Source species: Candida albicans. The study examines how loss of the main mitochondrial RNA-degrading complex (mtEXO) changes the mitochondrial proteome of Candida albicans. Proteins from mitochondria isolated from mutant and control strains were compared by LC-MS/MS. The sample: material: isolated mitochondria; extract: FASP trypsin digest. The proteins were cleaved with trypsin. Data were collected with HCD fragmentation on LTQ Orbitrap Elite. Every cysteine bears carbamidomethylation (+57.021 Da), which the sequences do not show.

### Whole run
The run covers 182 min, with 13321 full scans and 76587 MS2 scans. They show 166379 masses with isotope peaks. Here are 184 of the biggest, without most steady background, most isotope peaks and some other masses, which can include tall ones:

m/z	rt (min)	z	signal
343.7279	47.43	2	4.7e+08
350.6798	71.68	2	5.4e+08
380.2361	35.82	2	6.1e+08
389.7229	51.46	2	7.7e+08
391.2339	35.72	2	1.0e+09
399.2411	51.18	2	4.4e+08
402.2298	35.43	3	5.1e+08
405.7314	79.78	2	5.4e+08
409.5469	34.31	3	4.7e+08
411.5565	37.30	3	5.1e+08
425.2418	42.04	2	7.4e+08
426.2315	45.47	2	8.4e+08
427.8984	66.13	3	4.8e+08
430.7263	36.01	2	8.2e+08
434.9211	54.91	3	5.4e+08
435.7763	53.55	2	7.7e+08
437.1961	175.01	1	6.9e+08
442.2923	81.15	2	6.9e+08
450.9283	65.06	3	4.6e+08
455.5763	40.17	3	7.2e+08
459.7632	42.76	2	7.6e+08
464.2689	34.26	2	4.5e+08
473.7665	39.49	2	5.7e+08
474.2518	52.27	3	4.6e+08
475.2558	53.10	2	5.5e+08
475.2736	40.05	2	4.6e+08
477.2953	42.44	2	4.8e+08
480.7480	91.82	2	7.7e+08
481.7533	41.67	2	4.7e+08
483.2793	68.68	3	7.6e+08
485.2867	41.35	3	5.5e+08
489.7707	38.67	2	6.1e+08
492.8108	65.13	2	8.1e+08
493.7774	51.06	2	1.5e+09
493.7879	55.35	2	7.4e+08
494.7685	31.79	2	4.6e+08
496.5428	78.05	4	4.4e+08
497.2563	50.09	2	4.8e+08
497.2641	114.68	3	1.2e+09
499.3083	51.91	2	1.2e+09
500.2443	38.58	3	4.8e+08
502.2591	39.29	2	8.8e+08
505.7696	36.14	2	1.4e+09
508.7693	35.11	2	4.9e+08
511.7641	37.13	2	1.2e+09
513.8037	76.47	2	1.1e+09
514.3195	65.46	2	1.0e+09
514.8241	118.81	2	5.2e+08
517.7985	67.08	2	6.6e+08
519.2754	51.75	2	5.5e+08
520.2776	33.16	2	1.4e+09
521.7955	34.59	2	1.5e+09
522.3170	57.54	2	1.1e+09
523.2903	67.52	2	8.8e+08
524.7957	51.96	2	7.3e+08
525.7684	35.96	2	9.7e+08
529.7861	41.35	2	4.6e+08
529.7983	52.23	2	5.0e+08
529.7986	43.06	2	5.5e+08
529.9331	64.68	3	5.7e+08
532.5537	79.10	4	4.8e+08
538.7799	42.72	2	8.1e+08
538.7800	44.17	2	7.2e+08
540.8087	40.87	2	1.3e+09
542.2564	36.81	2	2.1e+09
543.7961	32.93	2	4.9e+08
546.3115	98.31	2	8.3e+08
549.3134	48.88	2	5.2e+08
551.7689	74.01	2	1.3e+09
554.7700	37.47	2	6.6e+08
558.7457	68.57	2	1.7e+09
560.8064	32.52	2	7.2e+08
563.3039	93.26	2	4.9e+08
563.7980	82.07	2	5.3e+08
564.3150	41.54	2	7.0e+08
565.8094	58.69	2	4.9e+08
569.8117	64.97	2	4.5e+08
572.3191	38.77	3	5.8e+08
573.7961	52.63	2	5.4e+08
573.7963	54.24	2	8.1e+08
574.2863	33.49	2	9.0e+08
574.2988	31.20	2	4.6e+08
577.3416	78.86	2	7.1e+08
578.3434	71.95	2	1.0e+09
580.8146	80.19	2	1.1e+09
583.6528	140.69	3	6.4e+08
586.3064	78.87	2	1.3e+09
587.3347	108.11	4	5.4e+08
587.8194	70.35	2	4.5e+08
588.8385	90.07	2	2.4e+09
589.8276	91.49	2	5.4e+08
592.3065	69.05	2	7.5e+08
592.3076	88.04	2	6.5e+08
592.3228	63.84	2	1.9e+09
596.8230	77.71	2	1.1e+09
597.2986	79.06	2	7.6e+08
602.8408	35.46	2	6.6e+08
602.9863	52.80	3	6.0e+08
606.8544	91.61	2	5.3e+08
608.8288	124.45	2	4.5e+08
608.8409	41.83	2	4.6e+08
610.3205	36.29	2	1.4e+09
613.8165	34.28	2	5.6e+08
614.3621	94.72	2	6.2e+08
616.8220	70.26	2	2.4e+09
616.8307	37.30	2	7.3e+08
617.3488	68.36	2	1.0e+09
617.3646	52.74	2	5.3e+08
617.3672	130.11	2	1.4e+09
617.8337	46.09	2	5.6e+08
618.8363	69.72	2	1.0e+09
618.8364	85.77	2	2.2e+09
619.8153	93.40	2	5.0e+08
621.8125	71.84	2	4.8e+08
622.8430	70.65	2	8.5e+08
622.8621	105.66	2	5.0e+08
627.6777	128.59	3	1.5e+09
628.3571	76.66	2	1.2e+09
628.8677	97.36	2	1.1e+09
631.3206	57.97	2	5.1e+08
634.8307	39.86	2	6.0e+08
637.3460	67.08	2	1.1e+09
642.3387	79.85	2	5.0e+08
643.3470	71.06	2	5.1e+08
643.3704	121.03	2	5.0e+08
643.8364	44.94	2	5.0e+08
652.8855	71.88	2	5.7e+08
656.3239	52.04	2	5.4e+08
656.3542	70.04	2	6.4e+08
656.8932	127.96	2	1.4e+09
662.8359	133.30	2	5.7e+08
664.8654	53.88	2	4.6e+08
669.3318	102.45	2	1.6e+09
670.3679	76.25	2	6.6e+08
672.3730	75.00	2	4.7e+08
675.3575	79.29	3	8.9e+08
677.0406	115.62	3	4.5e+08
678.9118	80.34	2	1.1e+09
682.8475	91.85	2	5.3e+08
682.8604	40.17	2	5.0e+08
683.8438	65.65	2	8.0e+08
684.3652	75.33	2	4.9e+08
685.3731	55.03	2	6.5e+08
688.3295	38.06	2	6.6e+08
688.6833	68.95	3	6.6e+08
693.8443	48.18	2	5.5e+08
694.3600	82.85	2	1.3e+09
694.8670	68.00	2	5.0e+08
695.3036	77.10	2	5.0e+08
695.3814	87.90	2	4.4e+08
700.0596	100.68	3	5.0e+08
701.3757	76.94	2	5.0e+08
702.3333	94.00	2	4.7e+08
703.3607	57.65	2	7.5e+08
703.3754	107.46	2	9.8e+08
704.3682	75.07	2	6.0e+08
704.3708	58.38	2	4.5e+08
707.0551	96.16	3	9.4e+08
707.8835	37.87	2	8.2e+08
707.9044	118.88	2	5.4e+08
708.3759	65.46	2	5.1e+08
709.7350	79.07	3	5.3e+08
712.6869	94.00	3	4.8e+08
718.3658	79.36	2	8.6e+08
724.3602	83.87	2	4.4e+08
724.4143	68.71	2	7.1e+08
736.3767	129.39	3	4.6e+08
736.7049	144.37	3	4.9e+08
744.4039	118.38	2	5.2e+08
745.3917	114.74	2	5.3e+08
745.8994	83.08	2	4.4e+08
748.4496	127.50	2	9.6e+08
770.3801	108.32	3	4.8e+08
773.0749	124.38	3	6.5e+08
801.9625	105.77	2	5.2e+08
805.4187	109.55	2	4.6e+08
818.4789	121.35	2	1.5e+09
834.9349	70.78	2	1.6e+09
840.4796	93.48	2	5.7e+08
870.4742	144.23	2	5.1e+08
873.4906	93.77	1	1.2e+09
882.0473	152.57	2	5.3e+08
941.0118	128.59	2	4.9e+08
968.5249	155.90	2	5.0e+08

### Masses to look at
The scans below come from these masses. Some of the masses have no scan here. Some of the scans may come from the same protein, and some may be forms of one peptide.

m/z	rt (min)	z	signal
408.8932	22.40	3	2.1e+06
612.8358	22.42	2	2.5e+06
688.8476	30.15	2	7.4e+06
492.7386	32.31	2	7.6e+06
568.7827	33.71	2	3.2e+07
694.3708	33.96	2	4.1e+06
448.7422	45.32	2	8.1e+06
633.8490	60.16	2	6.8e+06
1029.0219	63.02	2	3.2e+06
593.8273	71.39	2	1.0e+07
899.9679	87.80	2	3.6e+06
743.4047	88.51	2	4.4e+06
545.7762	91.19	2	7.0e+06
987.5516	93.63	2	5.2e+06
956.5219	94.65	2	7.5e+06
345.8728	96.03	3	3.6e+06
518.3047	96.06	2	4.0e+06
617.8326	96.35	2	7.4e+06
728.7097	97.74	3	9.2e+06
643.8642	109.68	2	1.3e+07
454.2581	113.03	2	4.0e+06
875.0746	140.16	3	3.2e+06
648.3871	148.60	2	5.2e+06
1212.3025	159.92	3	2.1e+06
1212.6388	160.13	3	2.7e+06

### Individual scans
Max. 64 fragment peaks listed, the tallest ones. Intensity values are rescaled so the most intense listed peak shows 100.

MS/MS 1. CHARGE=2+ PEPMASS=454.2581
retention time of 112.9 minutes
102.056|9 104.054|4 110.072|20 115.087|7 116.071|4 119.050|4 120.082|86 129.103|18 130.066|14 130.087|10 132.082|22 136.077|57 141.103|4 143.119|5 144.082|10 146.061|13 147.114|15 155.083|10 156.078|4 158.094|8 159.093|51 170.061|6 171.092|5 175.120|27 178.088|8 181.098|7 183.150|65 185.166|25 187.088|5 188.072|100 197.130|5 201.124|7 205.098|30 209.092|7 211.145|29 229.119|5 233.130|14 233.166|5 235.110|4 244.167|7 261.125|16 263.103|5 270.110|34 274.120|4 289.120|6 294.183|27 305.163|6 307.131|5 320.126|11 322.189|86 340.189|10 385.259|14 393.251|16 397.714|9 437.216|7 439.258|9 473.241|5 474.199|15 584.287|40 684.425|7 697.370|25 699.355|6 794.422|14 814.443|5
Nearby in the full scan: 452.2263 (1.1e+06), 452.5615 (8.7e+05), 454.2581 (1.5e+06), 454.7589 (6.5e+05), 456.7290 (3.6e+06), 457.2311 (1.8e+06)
Candidate sequences: {"LPIFDFR": "99%"}
Source protein: sphinganine-1-phosphate aldolase (CAALFM_C303680WA, A0A1D8PJQ9)
Interpreted peaks: 120.082 [F immonium] | 158.094 [y1-NH3] | 175.120 [y1] | 183.150 [a2] | 211.145 [b2] | 305.163 [y2-NH3] | 322.189 [y2] | 397.714 [y6²⁺] | 437.216 [y3] | 473.241 [internal PIFD] | 584.287 [y4] | 697.370 [y5] | 794.422 [y6]

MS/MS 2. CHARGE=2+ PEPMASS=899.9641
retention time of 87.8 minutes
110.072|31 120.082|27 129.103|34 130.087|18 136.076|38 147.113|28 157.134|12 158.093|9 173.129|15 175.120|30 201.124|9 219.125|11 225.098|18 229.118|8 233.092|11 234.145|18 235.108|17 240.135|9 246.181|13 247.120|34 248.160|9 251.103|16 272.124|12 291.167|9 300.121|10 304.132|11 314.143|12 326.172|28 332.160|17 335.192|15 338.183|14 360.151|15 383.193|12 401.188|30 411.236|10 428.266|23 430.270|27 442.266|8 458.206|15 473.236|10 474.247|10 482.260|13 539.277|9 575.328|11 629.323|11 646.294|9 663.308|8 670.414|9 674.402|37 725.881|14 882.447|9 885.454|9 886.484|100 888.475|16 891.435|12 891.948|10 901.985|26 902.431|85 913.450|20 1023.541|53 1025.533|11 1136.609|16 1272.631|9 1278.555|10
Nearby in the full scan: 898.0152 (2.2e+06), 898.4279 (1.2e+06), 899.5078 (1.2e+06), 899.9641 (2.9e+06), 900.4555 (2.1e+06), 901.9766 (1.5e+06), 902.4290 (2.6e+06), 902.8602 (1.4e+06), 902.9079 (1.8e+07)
Candidate sequences: {"YSVANQLHPDVFPGVR": "90%"}
Source protein: sphinganine-1-phosphate aldolase (CAALFM_C303680WA, A0A1D8PJQ9)
Interpreted peaks: 110.072 [H immonium] | 120.082 [F immonium] | 136.076 [Y immonium] | 158.093 [y1-NH3] | 175.120 [y1] | 233.092 [b2-H2O] | 251.103 [b2] | 332.160 [b3-H2O] | 411.236 [y4-NH3] | 428.266 [y4] | 575.328 [y5] | 646.294 [b6-NH3] | 663.308 [b6] | 674.402 [y6] | 885.454 [a8] | 886.484 [y8] | 891.435 [precursor-NH3²⁺] | 913.450 [b8] | 1023.541 [y9] | 1136.609 [y10]

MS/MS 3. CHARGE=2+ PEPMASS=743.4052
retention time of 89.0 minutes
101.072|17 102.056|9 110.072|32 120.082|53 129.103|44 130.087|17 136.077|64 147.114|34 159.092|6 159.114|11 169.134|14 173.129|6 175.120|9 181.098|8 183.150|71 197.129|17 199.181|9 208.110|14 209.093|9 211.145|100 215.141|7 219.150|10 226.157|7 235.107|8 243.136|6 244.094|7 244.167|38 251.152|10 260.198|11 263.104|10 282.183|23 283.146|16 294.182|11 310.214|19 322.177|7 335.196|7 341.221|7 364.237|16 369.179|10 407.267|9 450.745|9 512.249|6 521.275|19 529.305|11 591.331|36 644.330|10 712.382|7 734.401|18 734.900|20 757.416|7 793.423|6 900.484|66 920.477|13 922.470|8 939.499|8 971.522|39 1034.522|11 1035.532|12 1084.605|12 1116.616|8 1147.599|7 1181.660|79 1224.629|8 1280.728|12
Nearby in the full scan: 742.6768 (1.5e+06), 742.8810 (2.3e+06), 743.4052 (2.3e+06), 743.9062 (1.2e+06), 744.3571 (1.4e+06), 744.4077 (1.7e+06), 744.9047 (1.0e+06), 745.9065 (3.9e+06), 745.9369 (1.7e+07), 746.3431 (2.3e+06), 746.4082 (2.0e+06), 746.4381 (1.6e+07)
Candidate sequences: {"QPILNYIDSPTPK": "99%"}
Source protein: Genetic interactor of prohibitins 3, mitochondrial (GEP3, Q5ADV5)
Interpreted peaks: 101.072 [a1] | 129.103 [y1-H2O] | 130.087 [y1-NH3] | 136.077 [Y immonium] | 147.114 [y1] | 208.110 [b2-H2O] | 209.093 [b2-NH3] | 226.157 [y2-H2O] | 244.167 [y2] | 322.177 [b3-NH3] | 341.221 [internal ILN] | 529.305 [y5] | 644.330 [y6] | 734.401 [precursor-H2O²⁺] | 734.900 [precursor-H2O²⁺ M+1] | 757.416 [y7] | 920.477 [y8] | 939.499 [b8-H2O] | 1034.522 [y9] | 1035.532 [y9 M+1] | 1147.599 [y10] | 1224.629 [b11-H2O]

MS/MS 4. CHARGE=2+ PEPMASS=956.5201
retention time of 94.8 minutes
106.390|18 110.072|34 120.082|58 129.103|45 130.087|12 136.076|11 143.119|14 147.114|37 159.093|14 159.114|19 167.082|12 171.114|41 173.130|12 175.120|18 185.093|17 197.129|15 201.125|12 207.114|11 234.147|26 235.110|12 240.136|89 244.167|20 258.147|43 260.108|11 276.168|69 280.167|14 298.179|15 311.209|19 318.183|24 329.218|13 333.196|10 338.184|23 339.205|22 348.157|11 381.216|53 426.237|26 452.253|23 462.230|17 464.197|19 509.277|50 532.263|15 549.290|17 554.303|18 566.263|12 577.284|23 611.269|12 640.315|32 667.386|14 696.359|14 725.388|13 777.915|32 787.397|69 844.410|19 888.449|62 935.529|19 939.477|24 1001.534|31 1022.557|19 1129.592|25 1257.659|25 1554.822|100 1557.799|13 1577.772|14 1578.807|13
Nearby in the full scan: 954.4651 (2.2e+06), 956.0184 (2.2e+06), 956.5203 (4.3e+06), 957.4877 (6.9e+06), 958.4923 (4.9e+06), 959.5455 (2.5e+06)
Candidate sequences: {"VASVPSLQQITPVEADTR with an M+1 precursor": "99%"}
Source protein: Genetic interactor of prohibitins 3, mitochondrial (GEP3, Q5ADV5)
Interpreted peaks: 143.119 [a2] | 171.114 [b2] | 175.120 [y1] | 240.136 [b3-H2O] | 258.147 [b3] | 276.168 [y2] | 280.167 [internal PSL-H2O] | 298.179 [internal PSL] | 339.205 [b4-H2O] | 426.237 [internal PSLQ] | 462.230 [y4] | 667.386 [internal PSLQQI] | 777.915 [y14²⁺] | 787.397 [y7] | 888.449 [y8] | 1001.534 [y9] | 1129.592 [y10] | 1257.659 [y11] | 1554.822 [y14]

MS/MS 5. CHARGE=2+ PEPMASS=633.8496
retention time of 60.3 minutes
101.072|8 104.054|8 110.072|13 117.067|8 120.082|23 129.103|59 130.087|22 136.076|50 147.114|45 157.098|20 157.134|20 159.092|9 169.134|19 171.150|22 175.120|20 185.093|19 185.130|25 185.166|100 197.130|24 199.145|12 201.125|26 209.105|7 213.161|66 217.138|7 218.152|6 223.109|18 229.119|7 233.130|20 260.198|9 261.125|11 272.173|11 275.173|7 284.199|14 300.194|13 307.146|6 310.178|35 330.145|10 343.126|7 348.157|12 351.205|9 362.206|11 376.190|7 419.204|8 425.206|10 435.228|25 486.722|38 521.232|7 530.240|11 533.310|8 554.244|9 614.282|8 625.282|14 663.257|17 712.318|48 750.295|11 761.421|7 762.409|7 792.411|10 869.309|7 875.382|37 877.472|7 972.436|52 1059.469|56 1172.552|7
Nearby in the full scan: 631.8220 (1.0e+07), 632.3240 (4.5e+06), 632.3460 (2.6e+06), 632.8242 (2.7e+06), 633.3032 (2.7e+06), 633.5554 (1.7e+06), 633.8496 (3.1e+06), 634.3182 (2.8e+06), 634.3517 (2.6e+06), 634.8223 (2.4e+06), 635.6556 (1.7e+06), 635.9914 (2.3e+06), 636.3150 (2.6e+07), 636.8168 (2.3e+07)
Candidate sequences: {"FRDPYLISGAK": "99%"}
Source protein: Calcium-transporting ATPase (PMC1, Q5AJ65)
Interpreted peaks: 120.082 [F immonium] | 129.103 [y1-H2O] | 130.087 [y1-NH3] | 136.076 [Y immonium] | 147.114 [y1] | 201.125 [y2-NH3] | 218.152 [y2] | 275.173 [y3] | 362.206 [y4] | 419.204 [b3] | 792.411 [b6]

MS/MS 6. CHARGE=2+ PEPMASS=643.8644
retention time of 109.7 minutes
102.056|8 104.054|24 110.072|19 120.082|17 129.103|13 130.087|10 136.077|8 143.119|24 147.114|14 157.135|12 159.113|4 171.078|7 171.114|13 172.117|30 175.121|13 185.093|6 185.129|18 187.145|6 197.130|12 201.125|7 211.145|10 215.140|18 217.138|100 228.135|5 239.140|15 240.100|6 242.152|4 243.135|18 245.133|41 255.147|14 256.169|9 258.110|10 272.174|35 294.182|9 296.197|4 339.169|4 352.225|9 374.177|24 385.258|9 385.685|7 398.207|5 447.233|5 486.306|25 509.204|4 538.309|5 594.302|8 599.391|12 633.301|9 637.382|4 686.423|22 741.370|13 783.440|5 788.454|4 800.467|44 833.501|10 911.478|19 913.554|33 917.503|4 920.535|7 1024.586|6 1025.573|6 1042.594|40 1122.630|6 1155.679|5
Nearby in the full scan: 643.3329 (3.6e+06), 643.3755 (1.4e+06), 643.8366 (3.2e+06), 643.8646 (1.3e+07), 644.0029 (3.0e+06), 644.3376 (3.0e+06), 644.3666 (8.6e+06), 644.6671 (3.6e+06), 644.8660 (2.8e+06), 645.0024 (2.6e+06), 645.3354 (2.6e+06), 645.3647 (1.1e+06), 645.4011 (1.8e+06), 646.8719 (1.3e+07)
Candidate sequences: {"MLELNSITIPR": "99%"}
Source protein: sphinganine-1-phosphate aldolase (CAALFM_C303680WA, A0A1D8PJQ9)
Interpreted peaks: 102.056 [E immonium] | 104.054 [M immonium] | 175.121 [y1] | 187.145 [internal IT-CO] | 197.130 [internal IT-H2O] | 201.125 [internal SI] | 211.145 [internal IP] | 215.140 [internal IT] | 217.138 [a2] | 228.135 [internal LN] | 243.135 [internal LE] | 245.133 [b2] | 255.147 [y2-NH3] | 272.174 [y2] | 374.177 [b3] | 385.258 [y3] | 486.306 [y4] | 599.391 [y5] | 686.423 [y6] | 783.440 [y7-NH3] | 800.467 [y7] | 913.554 [y8] | 1024.586 [y9-H2O] | 1025.573 [y9-NH3] | 1042.594 [y9] | 1155.679 [y10]
Probably mixed in: TSSVGLFFGAGSR/2 at m/z 643.33, with 447.233 [y5] | 594.302 [y6] | 741.370 [y7] | 911.478 [y9]

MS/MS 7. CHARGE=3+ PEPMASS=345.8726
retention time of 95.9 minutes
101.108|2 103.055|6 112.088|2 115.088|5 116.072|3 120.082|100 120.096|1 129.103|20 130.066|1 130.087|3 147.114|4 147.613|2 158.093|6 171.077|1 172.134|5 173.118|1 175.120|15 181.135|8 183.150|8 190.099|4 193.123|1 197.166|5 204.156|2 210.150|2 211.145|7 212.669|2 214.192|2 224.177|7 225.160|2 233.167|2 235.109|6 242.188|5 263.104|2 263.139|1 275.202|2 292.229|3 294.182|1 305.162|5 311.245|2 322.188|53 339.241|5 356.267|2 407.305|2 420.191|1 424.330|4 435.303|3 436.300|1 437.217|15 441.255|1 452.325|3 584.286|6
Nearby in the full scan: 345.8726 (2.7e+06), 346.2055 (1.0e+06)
Relative to scan 1, the neutral mass is about 128.09 Da heavier. Recurring here: that scan's y1, y2, y3 and y4. Moved by the same mass: scan 1's b2 to 339.241 (b3 here).
Candidate sequences: {"KLPIFDFR": "99%"}
Source protein: sphinganine-1-phosphate aldolase (CAALFM_C303680WA, A0A1D8PJQ9)
Interpreted peaks: 101.108 [a1] | 112.088 [R-NH3 immonium] | 120.082 [F immonium] | 158.093 [y1-NH3] | 175.120 [y1] | 183.150 [internal LP-CO] | 211.145 [internal LP] | 214.192 [a2] | 224.177 [b2-H2O] | 225.160 [b2-NH3] | 235.109 [internal FD-CO] | 242.188 [b2] | 263.104 [internal FD] | 305.162 [y2-NH3] | 311.245 [a3] | 322.188 [y2] | 339.241 [b3] | 420.191 [y3-NH3] | 424.330 [a4] | 435.303 [b4-NH3] | 437.217 [y3] | 452.325 [b4] | 584.286 [y4]

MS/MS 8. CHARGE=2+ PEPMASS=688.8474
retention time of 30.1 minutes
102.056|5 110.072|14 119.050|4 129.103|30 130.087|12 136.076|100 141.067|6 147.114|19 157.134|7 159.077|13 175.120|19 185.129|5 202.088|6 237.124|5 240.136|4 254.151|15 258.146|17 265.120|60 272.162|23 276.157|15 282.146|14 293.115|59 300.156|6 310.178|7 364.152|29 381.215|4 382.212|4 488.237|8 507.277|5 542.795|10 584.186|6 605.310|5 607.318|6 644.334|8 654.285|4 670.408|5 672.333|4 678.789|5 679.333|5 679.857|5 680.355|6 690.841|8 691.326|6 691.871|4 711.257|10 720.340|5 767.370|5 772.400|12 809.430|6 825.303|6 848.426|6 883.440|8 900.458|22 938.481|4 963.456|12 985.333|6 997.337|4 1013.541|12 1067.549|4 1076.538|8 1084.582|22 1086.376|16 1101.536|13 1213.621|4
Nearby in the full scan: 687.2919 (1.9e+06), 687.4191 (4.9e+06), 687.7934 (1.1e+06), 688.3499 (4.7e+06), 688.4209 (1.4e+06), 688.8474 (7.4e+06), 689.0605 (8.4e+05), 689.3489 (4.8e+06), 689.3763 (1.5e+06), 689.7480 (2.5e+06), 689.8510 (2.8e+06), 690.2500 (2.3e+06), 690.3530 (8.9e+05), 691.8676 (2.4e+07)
Candidate sequences: {"YEALQQRPDEK": "99%"}
Source protein: Genetic interactor of prohibitins 3, mitochondrial (GEP3, Q5ADV5)
Interpreted peaks: 102.056 [E immonium] | 129.103 [y1-H2O] | 130.087 [y1-NH3] | 136.076 [Y immonium] | 147.114 [y1] | 157.134 [internal AL-CO] | 185.129 [internal AL] | 258.146 [y2-H2O] | 265.120 [a2] | 276.157 [y2] | 293.115 [b2] | 364.152 [b3] | 488.237 [y4] | 507.277 [y8²⁺] | 542.795 [y9²⁺] | 607.318 [y10²⁺] | 644.334 [y5] | 772.400 [y6] | 883.440 [y7-NH3] | 900.458 [y7] | 1013.541 [y8] | 1067.549 [y9-NH3] | 1084.582 [y9] | 1101.536 [b9] | 1213.621 [y10]

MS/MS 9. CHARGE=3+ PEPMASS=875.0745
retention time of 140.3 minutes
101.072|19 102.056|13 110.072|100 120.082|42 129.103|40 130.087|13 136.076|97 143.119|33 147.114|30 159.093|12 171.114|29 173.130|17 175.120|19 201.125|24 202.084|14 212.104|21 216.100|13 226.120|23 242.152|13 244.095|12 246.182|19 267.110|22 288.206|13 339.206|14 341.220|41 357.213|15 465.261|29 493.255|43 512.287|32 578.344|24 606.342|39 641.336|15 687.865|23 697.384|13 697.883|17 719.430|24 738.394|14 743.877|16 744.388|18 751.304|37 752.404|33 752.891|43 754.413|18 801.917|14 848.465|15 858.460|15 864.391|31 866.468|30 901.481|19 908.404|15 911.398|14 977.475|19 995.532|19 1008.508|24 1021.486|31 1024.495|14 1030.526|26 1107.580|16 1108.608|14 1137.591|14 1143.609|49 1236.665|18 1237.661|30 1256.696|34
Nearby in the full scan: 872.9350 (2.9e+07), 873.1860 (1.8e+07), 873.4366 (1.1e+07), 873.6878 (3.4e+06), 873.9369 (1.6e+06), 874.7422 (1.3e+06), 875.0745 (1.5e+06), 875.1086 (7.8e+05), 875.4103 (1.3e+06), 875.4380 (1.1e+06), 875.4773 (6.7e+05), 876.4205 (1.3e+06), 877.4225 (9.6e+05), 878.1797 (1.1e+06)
Candidate sequences: {"MTDLYHFIPNYSYIIGDTNCGK with an M+1 precursor": "70%", "MTDLYHFIPN(+0.98)YSYIIGDTNCGK": "15%", "other": "15%"}
Source protein: Genetic interactor of prohibitins 3, mitochondrial (GEP3, Q5ADV5)
Interpreted peaks, assuming the first: 110.072 [H immonium] | 120.082 [F immonium] | 129.103 [y1-H2O] | 130.087 [y1-NH3] | 136.076 [Y immonium] | 147.114 [y1] | 751.304 [y7] | 864.391 [y8] | 908.404 [b7] | 977.475 [y9] | 1021.486 [b8]

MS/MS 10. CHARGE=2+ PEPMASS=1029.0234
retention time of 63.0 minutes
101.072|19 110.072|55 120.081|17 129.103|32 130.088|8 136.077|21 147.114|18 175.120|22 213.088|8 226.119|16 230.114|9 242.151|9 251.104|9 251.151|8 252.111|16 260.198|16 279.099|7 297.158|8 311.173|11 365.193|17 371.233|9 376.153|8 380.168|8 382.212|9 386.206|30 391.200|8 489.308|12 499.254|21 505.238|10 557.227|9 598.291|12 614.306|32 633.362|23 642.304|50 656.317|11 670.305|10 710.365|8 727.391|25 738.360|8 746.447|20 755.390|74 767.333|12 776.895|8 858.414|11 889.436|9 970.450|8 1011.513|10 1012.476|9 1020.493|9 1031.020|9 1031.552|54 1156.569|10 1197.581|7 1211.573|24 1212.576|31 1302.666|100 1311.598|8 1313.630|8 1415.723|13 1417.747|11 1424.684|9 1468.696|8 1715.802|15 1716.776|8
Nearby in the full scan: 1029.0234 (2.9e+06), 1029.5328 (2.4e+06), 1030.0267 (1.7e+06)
Candidate sequences: {"VYQNHLPTNEDIGSTQIK": "99%"}
Source protein: Calcium-transporting ATPase (PMC1, Q5AJ65)
Interpreted peaks: 101.072 [Q immonium] | 110.072 [H immonium] | 129.103 [y1-H2O] | 130.088 [y1-NH3] | 136.077 [Y immonium] | 147.114 [y1] | 230.114 [internal TQ] | 242.151 [internal QI] | 251.151 [internal HL] | 252.111 [internal NH] | 260.198 [y2] | 365.193 [internal NHL] | 371.233 [y3-NH3] | 380.168 [internal QNH] | 391.200 [b3] | 489.308 [y4] | 505.238 [b4] | 557.227 [internal PTNED] | 614.306 [a5] | 633.362 [y6] | 642.304 [b5] | 670.305 [internal PTNEDI] | 727.391 [a6] | 738.360 [b6-NH3] | 746.447 [y7] | 755.390 [b6] | 889.436 [y16-NH3²⁺] | 1302.666 [y12] | 1311.598 [b11] | 1424.684 [b12]

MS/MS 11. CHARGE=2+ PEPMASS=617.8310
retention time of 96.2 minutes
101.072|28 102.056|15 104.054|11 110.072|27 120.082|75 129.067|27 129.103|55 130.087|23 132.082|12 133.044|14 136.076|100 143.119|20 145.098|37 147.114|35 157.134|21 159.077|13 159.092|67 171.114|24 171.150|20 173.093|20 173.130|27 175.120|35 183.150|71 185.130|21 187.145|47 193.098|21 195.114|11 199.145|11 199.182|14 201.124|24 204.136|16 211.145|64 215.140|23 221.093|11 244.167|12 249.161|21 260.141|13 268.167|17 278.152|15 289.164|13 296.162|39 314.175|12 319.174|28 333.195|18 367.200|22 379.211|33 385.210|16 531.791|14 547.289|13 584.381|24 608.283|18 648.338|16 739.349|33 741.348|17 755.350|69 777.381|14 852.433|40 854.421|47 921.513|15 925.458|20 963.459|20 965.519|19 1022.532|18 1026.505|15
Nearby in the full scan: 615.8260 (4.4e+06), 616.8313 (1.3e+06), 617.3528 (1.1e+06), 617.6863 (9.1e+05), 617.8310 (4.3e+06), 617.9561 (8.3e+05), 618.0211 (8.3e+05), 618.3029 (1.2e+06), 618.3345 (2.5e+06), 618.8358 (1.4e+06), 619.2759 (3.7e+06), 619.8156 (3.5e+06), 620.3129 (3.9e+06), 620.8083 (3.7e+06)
Candidate sequences: {"TAPLISTSMWK": "99%"}
Source protein: Calcium-transporting ATPase (PMC1, Q5AJ65)
Interpreted peaks: 104.054 [M immonium] | 129.103 [y1-H2O] | 130.087 [y1-NH3] | 145.098 [a2] | 147.114 [y1] | 159.092 [W immonium] | 173.093 [b2] | 333.195 [y2] | 531.791 [y9²⁺] | 739.349 [y6] | 852.433 [y7] | 965.519 [y8]

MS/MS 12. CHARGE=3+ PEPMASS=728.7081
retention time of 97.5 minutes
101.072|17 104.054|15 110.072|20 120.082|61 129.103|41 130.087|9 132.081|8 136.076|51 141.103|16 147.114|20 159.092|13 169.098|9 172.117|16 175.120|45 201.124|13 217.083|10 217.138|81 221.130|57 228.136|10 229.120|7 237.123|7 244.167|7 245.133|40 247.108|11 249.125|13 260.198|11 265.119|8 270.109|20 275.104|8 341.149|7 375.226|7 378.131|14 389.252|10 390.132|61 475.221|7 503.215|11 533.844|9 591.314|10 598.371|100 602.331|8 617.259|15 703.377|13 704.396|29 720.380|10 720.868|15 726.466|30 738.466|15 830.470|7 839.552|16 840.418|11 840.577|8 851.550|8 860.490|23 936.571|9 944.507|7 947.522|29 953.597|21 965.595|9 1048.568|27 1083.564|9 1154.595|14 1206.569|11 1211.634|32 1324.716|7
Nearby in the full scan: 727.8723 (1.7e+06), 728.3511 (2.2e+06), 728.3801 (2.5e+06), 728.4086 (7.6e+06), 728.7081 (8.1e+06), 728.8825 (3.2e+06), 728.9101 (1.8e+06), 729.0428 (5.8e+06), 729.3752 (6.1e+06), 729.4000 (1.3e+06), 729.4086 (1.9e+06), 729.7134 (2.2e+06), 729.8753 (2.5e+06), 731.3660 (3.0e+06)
Candidate sequences: {"APGDTAALYGIAGSVHTAGLADR": "90%"}
Source protein: sphinganine-1-phosphate aldolase (CAALFM_C303680WA, A0A1D8PJQ9)
Interpreted peaks: 110.072 [H immonium] | 136.076 [Y immonium] | 141.103 [a2] | 169.098 [b2] | 175.120 [y1] | 341.149 [b4] | 602.331 [y6] | 703.377 [y7] | 1083.564 [y11] | 1154.595 [y12] | 1324.716 [y14]

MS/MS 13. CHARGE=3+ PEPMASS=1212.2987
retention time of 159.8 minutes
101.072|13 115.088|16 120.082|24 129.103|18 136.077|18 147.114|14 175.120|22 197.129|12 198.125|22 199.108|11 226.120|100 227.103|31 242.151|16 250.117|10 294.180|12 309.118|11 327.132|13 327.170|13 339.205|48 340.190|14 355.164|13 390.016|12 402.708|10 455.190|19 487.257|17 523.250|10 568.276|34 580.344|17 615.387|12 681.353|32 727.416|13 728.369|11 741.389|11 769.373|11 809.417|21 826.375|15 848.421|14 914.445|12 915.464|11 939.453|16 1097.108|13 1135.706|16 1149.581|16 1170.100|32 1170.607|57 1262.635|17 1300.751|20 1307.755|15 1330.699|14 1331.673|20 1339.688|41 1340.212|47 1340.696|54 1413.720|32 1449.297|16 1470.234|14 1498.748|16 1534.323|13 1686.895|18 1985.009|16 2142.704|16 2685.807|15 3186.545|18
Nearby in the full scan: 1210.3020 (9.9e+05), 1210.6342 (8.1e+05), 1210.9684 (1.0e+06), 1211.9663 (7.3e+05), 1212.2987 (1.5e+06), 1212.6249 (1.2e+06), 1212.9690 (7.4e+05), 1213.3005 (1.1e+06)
Candidate sequences: {"NDPQLLQFPELPEQGIDADN(+0.98)VSLELDKLQNLK": "65%", "NDPQLLQFPELPEQ(+0.98)GIDADNVSLELDKLQNLK": "20%", "other": "15%"}
Source protein: sphinganine-1-phosphate aldolase (CAALFM_C303680WA, A0A1D8PJQ9)
Interpreted peaks, assuming the first: 101.072 [Q immonium] | 120.082 [F immonium] | 129.103 [y1-H2O] | 147.114 [y1] | 309.118 [b3-H2O] | 327.132 [b3] | 339.205 [internal PQL] | 340.190 [internal PEL] | 355.164 [internal PEQ] | 455.190 [b4] | 487.257 [internal FPEL] | 568.276 [b5] | 615.387 [y5] | 681.353 [b6] | 727.416 [internal PQLLQF] | 809.417 [b7] | 939.453 [b8-NH3] | 1170.607 [y21²⁺] | 1300.751 [y11] | 1331.673 [y24-NH3²⁺] | 1340.212 [y24²⁺] | 1413.720 [y25²⁺] | 1534.323 [y27²⁺]

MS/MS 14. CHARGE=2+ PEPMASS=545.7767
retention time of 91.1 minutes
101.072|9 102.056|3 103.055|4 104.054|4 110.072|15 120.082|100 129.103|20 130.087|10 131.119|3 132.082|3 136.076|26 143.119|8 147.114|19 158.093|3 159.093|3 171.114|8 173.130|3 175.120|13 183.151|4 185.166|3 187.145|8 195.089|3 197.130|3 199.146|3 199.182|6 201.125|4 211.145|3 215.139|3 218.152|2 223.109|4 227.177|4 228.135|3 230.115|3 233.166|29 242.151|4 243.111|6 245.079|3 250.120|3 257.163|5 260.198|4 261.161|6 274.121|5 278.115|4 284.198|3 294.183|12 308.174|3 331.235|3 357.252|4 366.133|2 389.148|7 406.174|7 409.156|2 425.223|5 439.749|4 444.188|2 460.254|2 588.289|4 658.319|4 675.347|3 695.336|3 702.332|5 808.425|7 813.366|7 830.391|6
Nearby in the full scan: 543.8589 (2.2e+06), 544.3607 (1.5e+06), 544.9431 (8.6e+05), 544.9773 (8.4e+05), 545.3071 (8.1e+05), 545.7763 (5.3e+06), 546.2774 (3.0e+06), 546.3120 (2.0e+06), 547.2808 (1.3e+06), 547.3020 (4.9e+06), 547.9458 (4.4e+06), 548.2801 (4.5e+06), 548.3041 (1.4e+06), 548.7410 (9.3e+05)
Candidate sequences: {"FLQNYMFK": "99%"}
Source protein: Genetic interactor of prohibitins 3, mitochondrial (GEP3, Q5ADV5)
Interpreted peaks: 101.072 [Q immonium] | 104.054 [M immonium] | 120.082 [F immonium] | 129.103 [y1-H2O] | 130.087 [y1-NH3] | 136.076 [Y immonium] | 147.114 [y1] | 233.166 [a2] | 242.151 [internal LQ] | 243.111 [internal QN] | 250.120 [internal NY-CO] | 261.161 [b2] | 278.115 [internal NY] | 294.183 [y2] | 406.174 [internal QNY] | 409.156 [internal NYM] | 425.223 [y3] | 588.289 [y4] | 702.332 [y5] | 813.366 [y6-NH3] | 830.391 [y6]

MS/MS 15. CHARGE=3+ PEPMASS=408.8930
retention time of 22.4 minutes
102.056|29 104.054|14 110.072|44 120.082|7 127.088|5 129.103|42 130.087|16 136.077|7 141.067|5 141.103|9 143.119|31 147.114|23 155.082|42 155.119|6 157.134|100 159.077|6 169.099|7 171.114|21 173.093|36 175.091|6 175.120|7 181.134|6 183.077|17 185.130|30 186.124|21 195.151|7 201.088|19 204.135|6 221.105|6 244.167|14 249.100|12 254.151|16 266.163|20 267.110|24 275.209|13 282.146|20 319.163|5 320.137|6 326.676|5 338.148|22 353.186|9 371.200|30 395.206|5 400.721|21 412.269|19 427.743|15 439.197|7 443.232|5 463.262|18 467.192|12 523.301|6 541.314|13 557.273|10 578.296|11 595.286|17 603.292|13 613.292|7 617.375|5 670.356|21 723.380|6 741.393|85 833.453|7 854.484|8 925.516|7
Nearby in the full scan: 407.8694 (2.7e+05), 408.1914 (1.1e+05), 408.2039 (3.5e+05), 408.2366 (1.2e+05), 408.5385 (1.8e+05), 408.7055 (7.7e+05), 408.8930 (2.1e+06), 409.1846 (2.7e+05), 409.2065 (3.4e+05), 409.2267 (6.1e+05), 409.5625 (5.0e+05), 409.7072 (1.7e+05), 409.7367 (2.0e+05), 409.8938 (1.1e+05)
Candidate sequences: {"EAVAIAEEHKK": "99%"}
Source protein: sphinganine-1-phosphate aldolase (CAALFM_C303680WA, A0A1D8PJQ9)
Interpreted peaks: 102.056 [a1] | 110.072 [H immonium] | 129.103 [y1-H2O] | 130.087 [y1-NH3] | 143.119 [internal AV-CO] | 147.114 [y1] | 157.134 [internal AI-CO] | 171.114 [internal AV] | 173.093 [a2] | 183.077 [b2-H2O] | 185.130 [internal AI] | 201.088 [b2] | 249.100 [internal EH-H2O] | 266.163 [internal HK] | 267.110 [internal EH] | 275.209 [y2] | 282.146 [b3-H2O] | 326.676 [y5-H2O²⁺] | 353.186 [b4-H2O] | 371.200 [y6²⁺] | 395.206 [internal EHK] | 412.269 [y3] | 427.743 [y7²⁺] | 463.262 [y8²⁺] | 467.192 [internal AEEH] | 523.301 [y4-H2O] | 541.314 [y4] | 670.356 [y5] | 723.380 [y6-H2O] | 741.393 [y6] | 854.484 [y7] | 925.516 [y8]

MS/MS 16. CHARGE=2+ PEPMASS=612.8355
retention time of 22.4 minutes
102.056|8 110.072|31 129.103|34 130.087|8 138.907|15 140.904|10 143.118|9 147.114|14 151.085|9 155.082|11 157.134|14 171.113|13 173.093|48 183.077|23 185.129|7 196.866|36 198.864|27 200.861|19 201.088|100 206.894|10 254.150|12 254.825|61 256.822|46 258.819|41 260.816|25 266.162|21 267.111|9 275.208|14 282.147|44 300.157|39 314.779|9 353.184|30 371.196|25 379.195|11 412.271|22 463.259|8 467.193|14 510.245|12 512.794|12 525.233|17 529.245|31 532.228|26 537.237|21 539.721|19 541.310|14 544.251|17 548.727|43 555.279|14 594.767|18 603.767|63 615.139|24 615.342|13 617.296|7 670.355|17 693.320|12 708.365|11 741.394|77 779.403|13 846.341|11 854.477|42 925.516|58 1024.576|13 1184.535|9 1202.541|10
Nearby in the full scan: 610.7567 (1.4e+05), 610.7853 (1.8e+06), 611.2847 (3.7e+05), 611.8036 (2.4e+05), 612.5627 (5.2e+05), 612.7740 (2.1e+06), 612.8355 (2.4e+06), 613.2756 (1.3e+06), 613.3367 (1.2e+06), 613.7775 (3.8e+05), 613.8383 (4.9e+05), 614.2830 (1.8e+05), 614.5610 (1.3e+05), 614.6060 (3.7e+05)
Same neutral mass as scan 15, at another charge and at about the same time. Recurring here: that scan's y2, y3, y4, y5, y6, y7, y8 and y8²⁺.
Candidate sequences: {"EAVAIAEEHKK": "99%"}
Source protein: sphinganine-1-phosphate aldolase (CAALFM_C303680WA, A0A1D8PJQ9)
Interpreted peaks: 102.056 [a1] | 110.072 [H immonium] | 129.103 [y1-H2O] | 130.087 [y1-NH3] | 143.118 [internal AV-CO] | 147.114 [y1] | 157.134 [internal AI-CO] | 171.113 [internal AV] | 173.093 [a2] | 183.077 [b2-H2O] | 185.129 [internal AI] | 201.088 [b2] | 266.162 [internal HK] | 267.111 [internal EH] | 275.208 [y2] | 282.147 [b3-H2O] | 300.157 [b3] | 353.184 [b4-H2O] | 371.196 [b4] | 412.271 [y3] | 463.259 [y8²⁺] | 467.193 [internal AEEH] | 512.794 [y9²⁺] | 541.310 [y4] | 670.355 [y5] | 741.394 [y6] | 854.477 [y7] | 925.516 [y8] | 1024.576 [y9]

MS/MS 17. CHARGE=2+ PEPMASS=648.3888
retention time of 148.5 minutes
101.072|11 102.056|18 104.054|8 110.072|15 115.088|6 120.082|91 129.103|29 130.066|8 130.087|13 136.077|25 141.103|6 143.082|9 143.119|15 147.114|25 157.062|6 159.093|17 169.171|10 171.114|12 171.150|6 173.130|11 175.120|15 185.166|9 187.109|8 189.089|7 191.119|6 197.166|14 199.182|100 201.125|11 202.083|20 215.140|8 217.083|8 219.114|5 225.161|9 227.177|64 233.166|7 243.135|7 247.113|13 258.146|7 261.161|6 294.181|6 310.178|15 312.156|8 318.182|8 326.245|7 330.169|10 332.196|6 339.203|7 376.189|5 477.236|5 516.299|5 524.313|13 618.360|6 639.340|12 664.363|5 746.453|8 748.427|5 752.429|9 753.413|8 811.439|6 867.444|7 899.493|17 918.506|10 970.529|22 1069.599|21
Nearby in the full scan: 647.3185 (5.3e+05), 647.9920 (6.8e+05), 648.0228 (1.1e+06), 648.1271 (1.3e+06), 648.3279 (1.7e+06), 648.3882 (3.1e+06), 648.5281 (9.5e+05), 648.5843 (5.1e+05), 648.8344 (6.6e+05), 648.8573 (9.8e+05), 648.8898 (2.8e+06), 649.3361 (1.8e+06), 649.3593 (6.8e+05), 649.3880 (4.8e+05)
Candidate sequences: {"LIVAFLDTLYK": "99%"}
Source protein: sphinganine-1-phosphate aldolase (CAALFM_C303680WA, A0A1D8PJQ9)
Interpreted peaks: 120.082 [F immonium] | 129.103 [y1-H2O] | 130.087 [y1-NH3] | 136.077 [Y immonium] | 143.119 [internal VA-CO] | 147.114 [y1] | 171.114 [internal VA] | 189.089 [internal DT-CO] | 191.119 [internal AF-CO] | 199.182 [a2] | 215.140 [internal TL] | 217.083 [internal DT] | 219.114 [internal AF] | 227.177 [b2] | 233.166 [internal FL-CO] | 261.161 [internal FL] | 310.178 [y2] | 312.156 [internal LDT-H2O] | 318.182 [internal VAF] | 326.245 [b3] | 330.169 [internal LDT] | 332.196 [internal AFL] | 376.189 [internal FLD] | 477.236 [internal FLDT] | 524.313 [y4] | 639.340 [y5] | 752.429 [y6] | 899.493 [y7] | 970.529 [y8] | 1069.599 [y9]

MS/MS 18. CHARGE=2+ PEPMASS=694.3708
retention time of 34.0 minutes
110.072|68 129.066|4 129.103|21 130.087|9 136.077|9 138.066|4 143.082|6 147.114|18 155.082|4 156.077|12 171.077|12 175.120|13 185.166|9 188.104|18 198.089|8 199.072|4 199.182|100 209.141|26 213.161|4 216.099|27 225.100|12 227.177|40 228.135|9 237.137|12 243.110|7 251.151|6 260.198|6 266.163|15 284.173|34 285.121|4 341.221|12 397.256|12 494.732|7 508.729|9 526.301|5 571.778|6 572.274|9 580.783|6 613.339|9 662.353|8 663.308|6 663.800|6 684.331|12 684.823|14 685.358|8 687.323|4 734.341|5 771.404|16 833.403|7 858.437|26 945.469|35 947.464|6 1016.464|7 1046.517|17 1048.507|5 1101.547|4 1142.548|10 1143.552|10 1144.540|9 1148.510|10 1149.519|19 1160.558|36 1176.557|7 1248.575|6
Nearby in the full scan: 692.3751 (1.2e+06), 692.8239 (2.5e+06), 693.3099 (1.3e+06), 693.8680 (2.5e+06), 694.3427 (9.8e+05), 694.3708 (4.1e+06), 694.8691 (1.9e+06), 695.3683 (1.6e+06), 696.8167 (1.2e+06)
Candidate sequences: {"LINTSSSASEIHK with an M+1 precursor": "99%"}
Source protein: Calcium-transporting ATPase (PMC1, Q5AJ65)
Interpreted peaks: 110.072 [H immonium] | 129.103 [y1-H2O] | 130.087 [y1-NH3] | 147.114 [y1] | 188.104 [internal NT-CO] | 198.089 [internal NT-H2O] | 199.182 [a2] | 216.099 [internal NT] | 227.177 [b2] | 228.135 [internal IN] | 251.151 [internal IH] | 266.163 [y2-H2O] | 284.173 [y2] | 341.221 [b3] | 397.256 [y3] | 526.301 [y4] | 571.778 [y11-H2O²⁺] | 572.274 [y11-NH3²⁺] | 580.783 [y11²⁺] | 613.339 [y5] | 685.358 [precursor-NH3²⁺] | 771.404 [y7] | 858.437 [y8] | 945.469 [y9] | 1046.517 [y10] | 1142.548 [y11-H2O] | 1143.552 [y11-H2O M+1] | 1160.558 [y11]

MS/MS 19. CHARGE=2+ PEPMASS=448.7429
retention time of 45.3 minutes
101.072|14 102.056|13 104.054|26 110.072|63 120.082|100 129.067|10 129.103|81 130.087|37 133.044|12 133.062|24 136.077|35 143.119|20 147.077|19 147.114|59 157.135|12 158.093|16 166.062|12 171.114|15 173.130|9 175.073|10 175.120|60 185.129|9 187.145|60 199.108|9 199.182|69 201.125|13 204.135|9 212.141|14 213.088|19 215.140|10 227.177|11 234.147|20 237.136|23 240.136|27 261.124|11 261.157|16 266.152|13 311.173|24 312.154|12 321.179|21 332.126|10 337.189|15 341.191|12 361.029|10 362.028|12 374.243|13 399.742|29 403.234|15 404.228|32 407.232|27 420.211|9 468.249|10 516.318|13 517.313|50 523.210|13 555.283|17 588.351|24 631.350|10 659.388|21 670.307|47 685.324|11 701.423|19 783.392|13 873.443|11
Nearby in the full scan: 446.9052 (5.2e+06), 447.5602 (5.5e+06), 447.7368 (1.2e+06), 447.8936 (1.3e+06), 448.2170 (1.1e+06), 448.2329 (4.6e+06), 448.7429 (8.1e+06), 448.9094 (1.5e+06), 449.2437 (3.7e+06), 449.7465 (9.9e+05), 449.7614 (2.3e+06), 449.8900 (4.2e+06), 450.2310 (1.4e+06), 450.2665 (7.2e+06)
Candidate sequences: {"LIDSFSSK": "99%"}
Source protein: Genetic interactor of prohibitins 3, mitochondrial (GEP3, Q5ADV5)
Interpreted peaks: 120.082 [F immonium] | 129.103 [y1-H2O] | 130.087 [y1-NH3] | 147.114 [y1] | 199.182 [a2] | 227.177 [b2] | 234.147 [y2] | 321.179 [y3] | 468.249 [y4] | 555.283 [y5] | 670.307 [y6] | 783.392 [y7]

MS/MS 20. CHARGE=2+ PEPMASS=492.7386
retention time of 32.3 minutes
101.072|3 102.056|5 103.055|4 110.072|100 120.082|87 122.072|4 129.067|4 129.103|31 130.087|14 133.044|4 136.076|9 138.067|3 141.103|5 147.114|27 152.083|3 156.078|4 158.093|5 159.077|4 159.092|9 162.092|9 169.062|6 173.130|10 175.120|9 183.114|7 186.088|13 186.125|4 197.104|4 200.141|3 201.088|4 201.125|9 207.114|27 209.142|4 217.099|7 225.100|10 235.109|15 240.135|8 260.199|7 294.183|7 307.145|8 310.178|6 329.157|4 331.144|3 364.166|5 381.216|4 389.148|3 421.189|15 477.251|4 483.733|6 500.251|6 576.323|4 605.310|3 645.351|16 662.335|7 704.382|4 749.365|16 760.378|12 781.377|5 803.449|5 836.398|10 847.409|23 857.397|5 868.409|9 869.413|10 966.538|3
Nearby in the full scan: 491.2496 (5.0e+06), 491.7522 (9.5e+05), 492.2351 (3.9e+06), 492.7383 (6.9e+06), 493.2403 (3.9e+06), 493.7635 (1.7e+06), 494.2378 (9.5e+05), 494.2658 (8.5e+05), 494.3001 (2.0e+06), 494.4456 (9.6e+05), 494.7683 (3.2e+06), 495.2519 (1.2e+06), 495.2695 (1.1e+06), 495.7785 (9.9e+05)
Candidate sequences: {"FSSGIAGGCK with an M+1 precursor": "90%", "HSDWINGR": "5%"}
Interpreted peaks, assuming the first: 120.082 [F immonium] | 129.103 [y1-H2O] | 130.087 [y1-NH3] | 133.044 [C(cam) immonium] | 147.114 [y1] | 186.088 [internal AGG] | 207.114 [a2] | 217.099 [b2-H2O] | 235.109 [b2] | 307.145 [y2] | 364.166 [y3] | 421.189 [y4] | 605.310 [y6] | 662.335 [y7] | 749.365 [y8] | 836.398 [y9]

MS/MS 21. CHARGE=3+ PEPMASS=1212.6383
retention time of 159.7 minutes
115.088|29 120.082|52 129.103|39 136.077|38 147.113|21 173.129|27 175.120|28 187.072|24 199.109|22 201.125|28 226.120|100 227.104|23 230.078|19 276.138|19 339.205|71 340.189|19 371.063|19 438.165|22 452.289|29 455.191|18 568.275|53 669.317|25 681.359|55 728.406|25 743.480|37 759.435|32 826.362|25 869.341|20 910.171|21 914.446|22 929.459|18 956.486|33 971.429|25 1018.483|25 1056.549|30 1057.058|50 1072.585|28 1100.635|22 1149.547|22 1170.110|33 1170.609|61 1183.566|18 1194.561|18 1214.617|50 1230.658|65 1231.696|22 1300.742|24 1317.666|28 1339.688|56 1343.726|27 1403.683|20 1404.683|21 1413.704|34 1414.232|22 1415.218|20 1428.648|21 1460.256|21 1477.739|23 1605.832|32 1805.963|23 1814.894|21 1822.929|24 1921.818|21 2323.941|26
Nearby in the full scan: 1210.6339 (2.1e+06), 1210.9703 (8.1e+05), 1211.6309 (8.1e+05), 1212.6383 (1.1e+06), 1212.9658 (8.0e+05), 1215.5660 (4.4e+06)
Candidate sequences: {"NDPQLLQFPELPEQGIDADNVSLELDKLQNLK with an M+2 precursor": "90%"}
Source protein: sphinganine-1-phosphate aldolase (CAALFM_C303680WA, A0A1D8PJQ9)
Interpreted peaks: 120.082 [F immonium] | 129.103 [y1-H2O] | 147.113 [y1] | 230.078 [b2] | 339.205 [internal PQL] | 340.189 [internal PEL] | 438.165 [b4-NH3] | 452.289 [internal PQLL] | 455.191 [b4] | 568.275 [b5] | 681.359 [b6] | 743.480 [y6] | 956.486 [b8] | 1057.058 [y19²⁺] | 1100.635 [y9] | 1170.110 [y21²⁺] | 1170.609 [y21²⁺ M+1] | 1300.742 [y11]

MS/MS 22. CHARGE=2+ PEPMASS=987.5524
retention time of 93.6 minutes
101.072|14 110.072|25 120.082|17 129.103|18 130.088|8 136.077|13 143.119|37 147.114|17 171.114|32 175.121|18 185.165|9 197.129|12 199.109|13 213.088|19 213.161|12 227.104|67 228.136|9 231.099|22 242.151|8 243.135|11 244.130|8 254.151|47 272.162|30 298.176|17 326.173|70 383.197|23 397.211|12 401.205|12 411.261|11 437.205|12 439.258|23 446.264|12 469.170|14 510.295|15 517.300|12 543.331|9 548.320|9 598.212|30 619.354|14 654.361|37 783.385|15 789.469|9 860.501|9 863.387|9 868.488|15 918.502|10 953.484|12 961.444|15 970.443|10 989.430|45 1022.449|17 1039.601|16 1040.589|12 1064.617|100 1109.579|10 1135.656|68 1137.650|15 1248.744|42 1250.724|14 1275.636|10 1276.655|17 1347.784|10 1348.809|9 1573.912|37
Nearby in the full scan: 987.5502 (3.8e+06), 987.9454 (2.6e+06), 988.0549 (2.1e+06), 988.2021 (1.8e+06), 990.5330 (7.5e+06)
Candidate sequences: {"GITEPEVIAPVTIHAGIEK": "99%"}
Source protein: sphinganine-1-phosphate aldolase (CAALFM_C303680WA, A0A1D8PJQ9)
Interpreted peaks: 110.072 [H immonium] | 129.103 [y1-H2O] | 130.088 [y1-NH3] | 143.119 [a2] | 147.114 [y1] | 171.114 [b2] | 185.165 [internal VI-CO] | 197.129 [internal PV] | 199.109 [internal EP-CO] | 213.088 [internal TE-H2O] | 213.161 [internal VI] | 227.104 [internal EP] | 231.099 [internal TE] | 242.151 [internal AGI] | 243.135 [internal IE] | 254.151 [b3-H2O] | 272.162 [b3] | 298.176 [internal PVT] | 326.173 [internal PEV] | 383.197 [b4-H2O] | 401.205 [b4] | 411.261 [internal PVTI] | 439.258 [internal PEVI] | 446.264 [y4] | 510.295 [internal PEVIA] | 517.300 [y5] | 548.320 [internal PVTIH] | 654.361 [y6] | 868.488 [y8] | 1064.617 [y10] | 1135.656 [y11] | 1248.744 [y12] | 1573.912 [y15]

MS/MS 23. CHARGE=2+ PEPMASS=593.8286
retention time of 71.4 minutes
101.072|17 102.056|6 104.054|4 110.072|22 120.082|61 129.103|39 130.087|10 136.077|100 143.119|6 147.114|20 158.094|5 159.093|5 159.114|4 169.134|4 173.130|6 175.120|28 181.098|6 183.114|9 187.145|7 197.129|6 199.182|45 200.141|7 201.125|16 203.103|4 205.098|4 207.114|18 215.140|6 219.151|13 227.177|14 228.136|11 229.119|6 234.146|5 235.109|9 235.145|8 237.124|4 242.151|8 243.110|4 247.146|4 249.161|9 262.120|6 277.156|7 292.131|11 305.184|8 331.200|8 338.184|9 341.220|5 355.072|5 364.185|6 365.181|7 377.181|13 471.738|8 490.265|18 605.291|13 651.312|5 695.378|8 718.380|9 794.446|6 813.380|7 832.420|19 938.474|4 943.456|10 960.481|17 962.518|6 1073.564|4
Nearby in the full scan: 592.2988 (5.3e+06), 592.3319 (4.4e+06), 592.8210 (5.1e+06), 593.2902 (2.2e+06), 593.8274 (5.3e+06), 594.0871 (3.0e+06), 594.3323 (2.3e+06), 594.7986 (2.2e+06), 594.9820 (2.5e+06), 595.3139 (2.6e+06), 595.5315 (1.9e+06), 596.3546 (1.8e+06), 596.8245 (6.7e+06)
Candidate sequences: {"ILQNLDISDR": "99%"}
Source protein: Genetic interactor of prohibitins 3, mitochondrial (GEP3, Q5ADV5)
Interpreted peaks: 101.072 [Q immonium] | 158.094 [y1-NH3] | 175.120 [y1] | 199.182 [a2] | 227.177 [b2] | 377.181 [y3] | 471.738 [y8-H2O²⁺] | 490.265 [y4] | 605.291 [y5] | 718.380 [y6] | 832.420 [y7] | 943.456 [y8-NH3] | 960.481 [y8] | 1073.564 [y9]

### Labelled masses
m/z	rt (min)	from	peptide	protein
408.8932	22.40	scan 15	EAVAIAEEHKK	sphinganine-1-phosphate aldolase (A0A1D8PJQ9)
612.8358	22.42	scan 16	EAVAIAEEHKK	sphinganine-1-phosphate aldolase (A0A1D8PJQ9)
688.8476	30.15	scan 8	YEALQQRPDEK	GEP3
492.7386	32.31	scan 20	FSSGIAGGCK with an M+1 precursor	-
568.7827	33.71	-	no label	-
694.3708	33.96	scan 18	LINTSSSASEIHK with an M+1 precursor	PMC1
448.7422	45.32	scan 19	LIDSFSSK	GEP3
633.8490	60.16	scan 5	FRDPYLISGAK	PMC1
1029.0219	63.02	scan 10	VYQNHLPTNEDIGSTQIK	PMC1
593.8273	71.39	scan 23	ILQNLDISDR	GEP3
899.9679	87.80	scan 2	YSVANQLHPDVFPGVR	sphinganine-1-phosphate aldolase (A0A1D8PJQ9)
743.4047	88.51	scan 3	QPILNYIDSPTPK	GEP3
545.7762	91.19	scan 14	FLQNYMFK	GEP3
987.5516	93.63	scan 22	GITEPEVIAPVTIHAGIEK	sphinganine-1-phosphate aldolase (A0A1D8PJQ9)
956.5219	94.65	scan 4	VASVPSLQQITPVEADTR with an M+1 precursor	GEP3
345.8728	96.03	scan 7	KLPIFDFR	sphinganine-1-phosphate aldolase (A0A1D8PJQ9)
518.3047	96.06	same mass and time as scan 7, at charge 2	KLPIFDFR	sphinganine-1-phosphate aldolase (A0A1D8PJQ9)
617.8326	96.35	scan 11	TAPLISTSMWK	PMC1
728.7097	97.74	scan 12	APGDTAALYGIAGSVHTAGLADR	sphinganine-1-phosphate aldolase (A0A1D8PJQ9)
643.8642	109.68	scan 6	MLELNSITIPR	sphinganine-1-phosphate aldolase (A0A1D8PJQ9)
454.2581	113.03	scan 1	LPIFDFR	sphinganine-1-phosphate aldolase (A0A1D8PJQ9)
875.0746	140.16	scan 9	MTDLYHFIPNYSYIIGDTNCGK with an M+1 precursor (uncertain)	GEP3
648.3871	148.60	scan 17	LIVAFLDTLYK	sphinganine-1-phosphate aldolase (A0A1D8PJQ9)
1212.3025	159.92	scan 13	NDPQLLQFPELPEQGIDADN(+0.98)VSLELDKLQNLK (uncertain)	sphinganine-1-phosphate aldolase (A0A1D8PJQ9)
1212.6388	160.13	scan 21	NDPQLLQFPELPEQGIDADNVSLELDKLQNLK with an M+2 precursor	sphinganine-1-phosphate aldolase (A0A1D8PJQ9)

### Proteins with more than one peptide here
- Scans 1, 2, 6, 7, 12, 13, 15, 16, 17, 21 and 22: 9 peptides of sphinganine-1-phosphate aldolase (CAALFM_C303680WA, A0A1D8PJQ9). These scans cover residues 1-11, 122-153, 184-199, 247-265, 355-362, 539-549 and 555-588 of its 589 residues.
- Scans 3, 4, 8, 9, 14, 19 and 23: 7 peptides of Genetic interactor of prohibitins 3, mitochondrial (GEP3, Q5ADV5). These scans cover residues 82-91, 108-125, 238-245, 265-286, 304-314, 332-339 and 538-550 of its 629 residues.
- Scans 5, 10, 11 and 18: 4 peptides of Calcium-transporting ATPase (PMC1, Q5AJ65). These scans cover residues 312-340, 748-760 and 1000-1010 of its 1211 residues.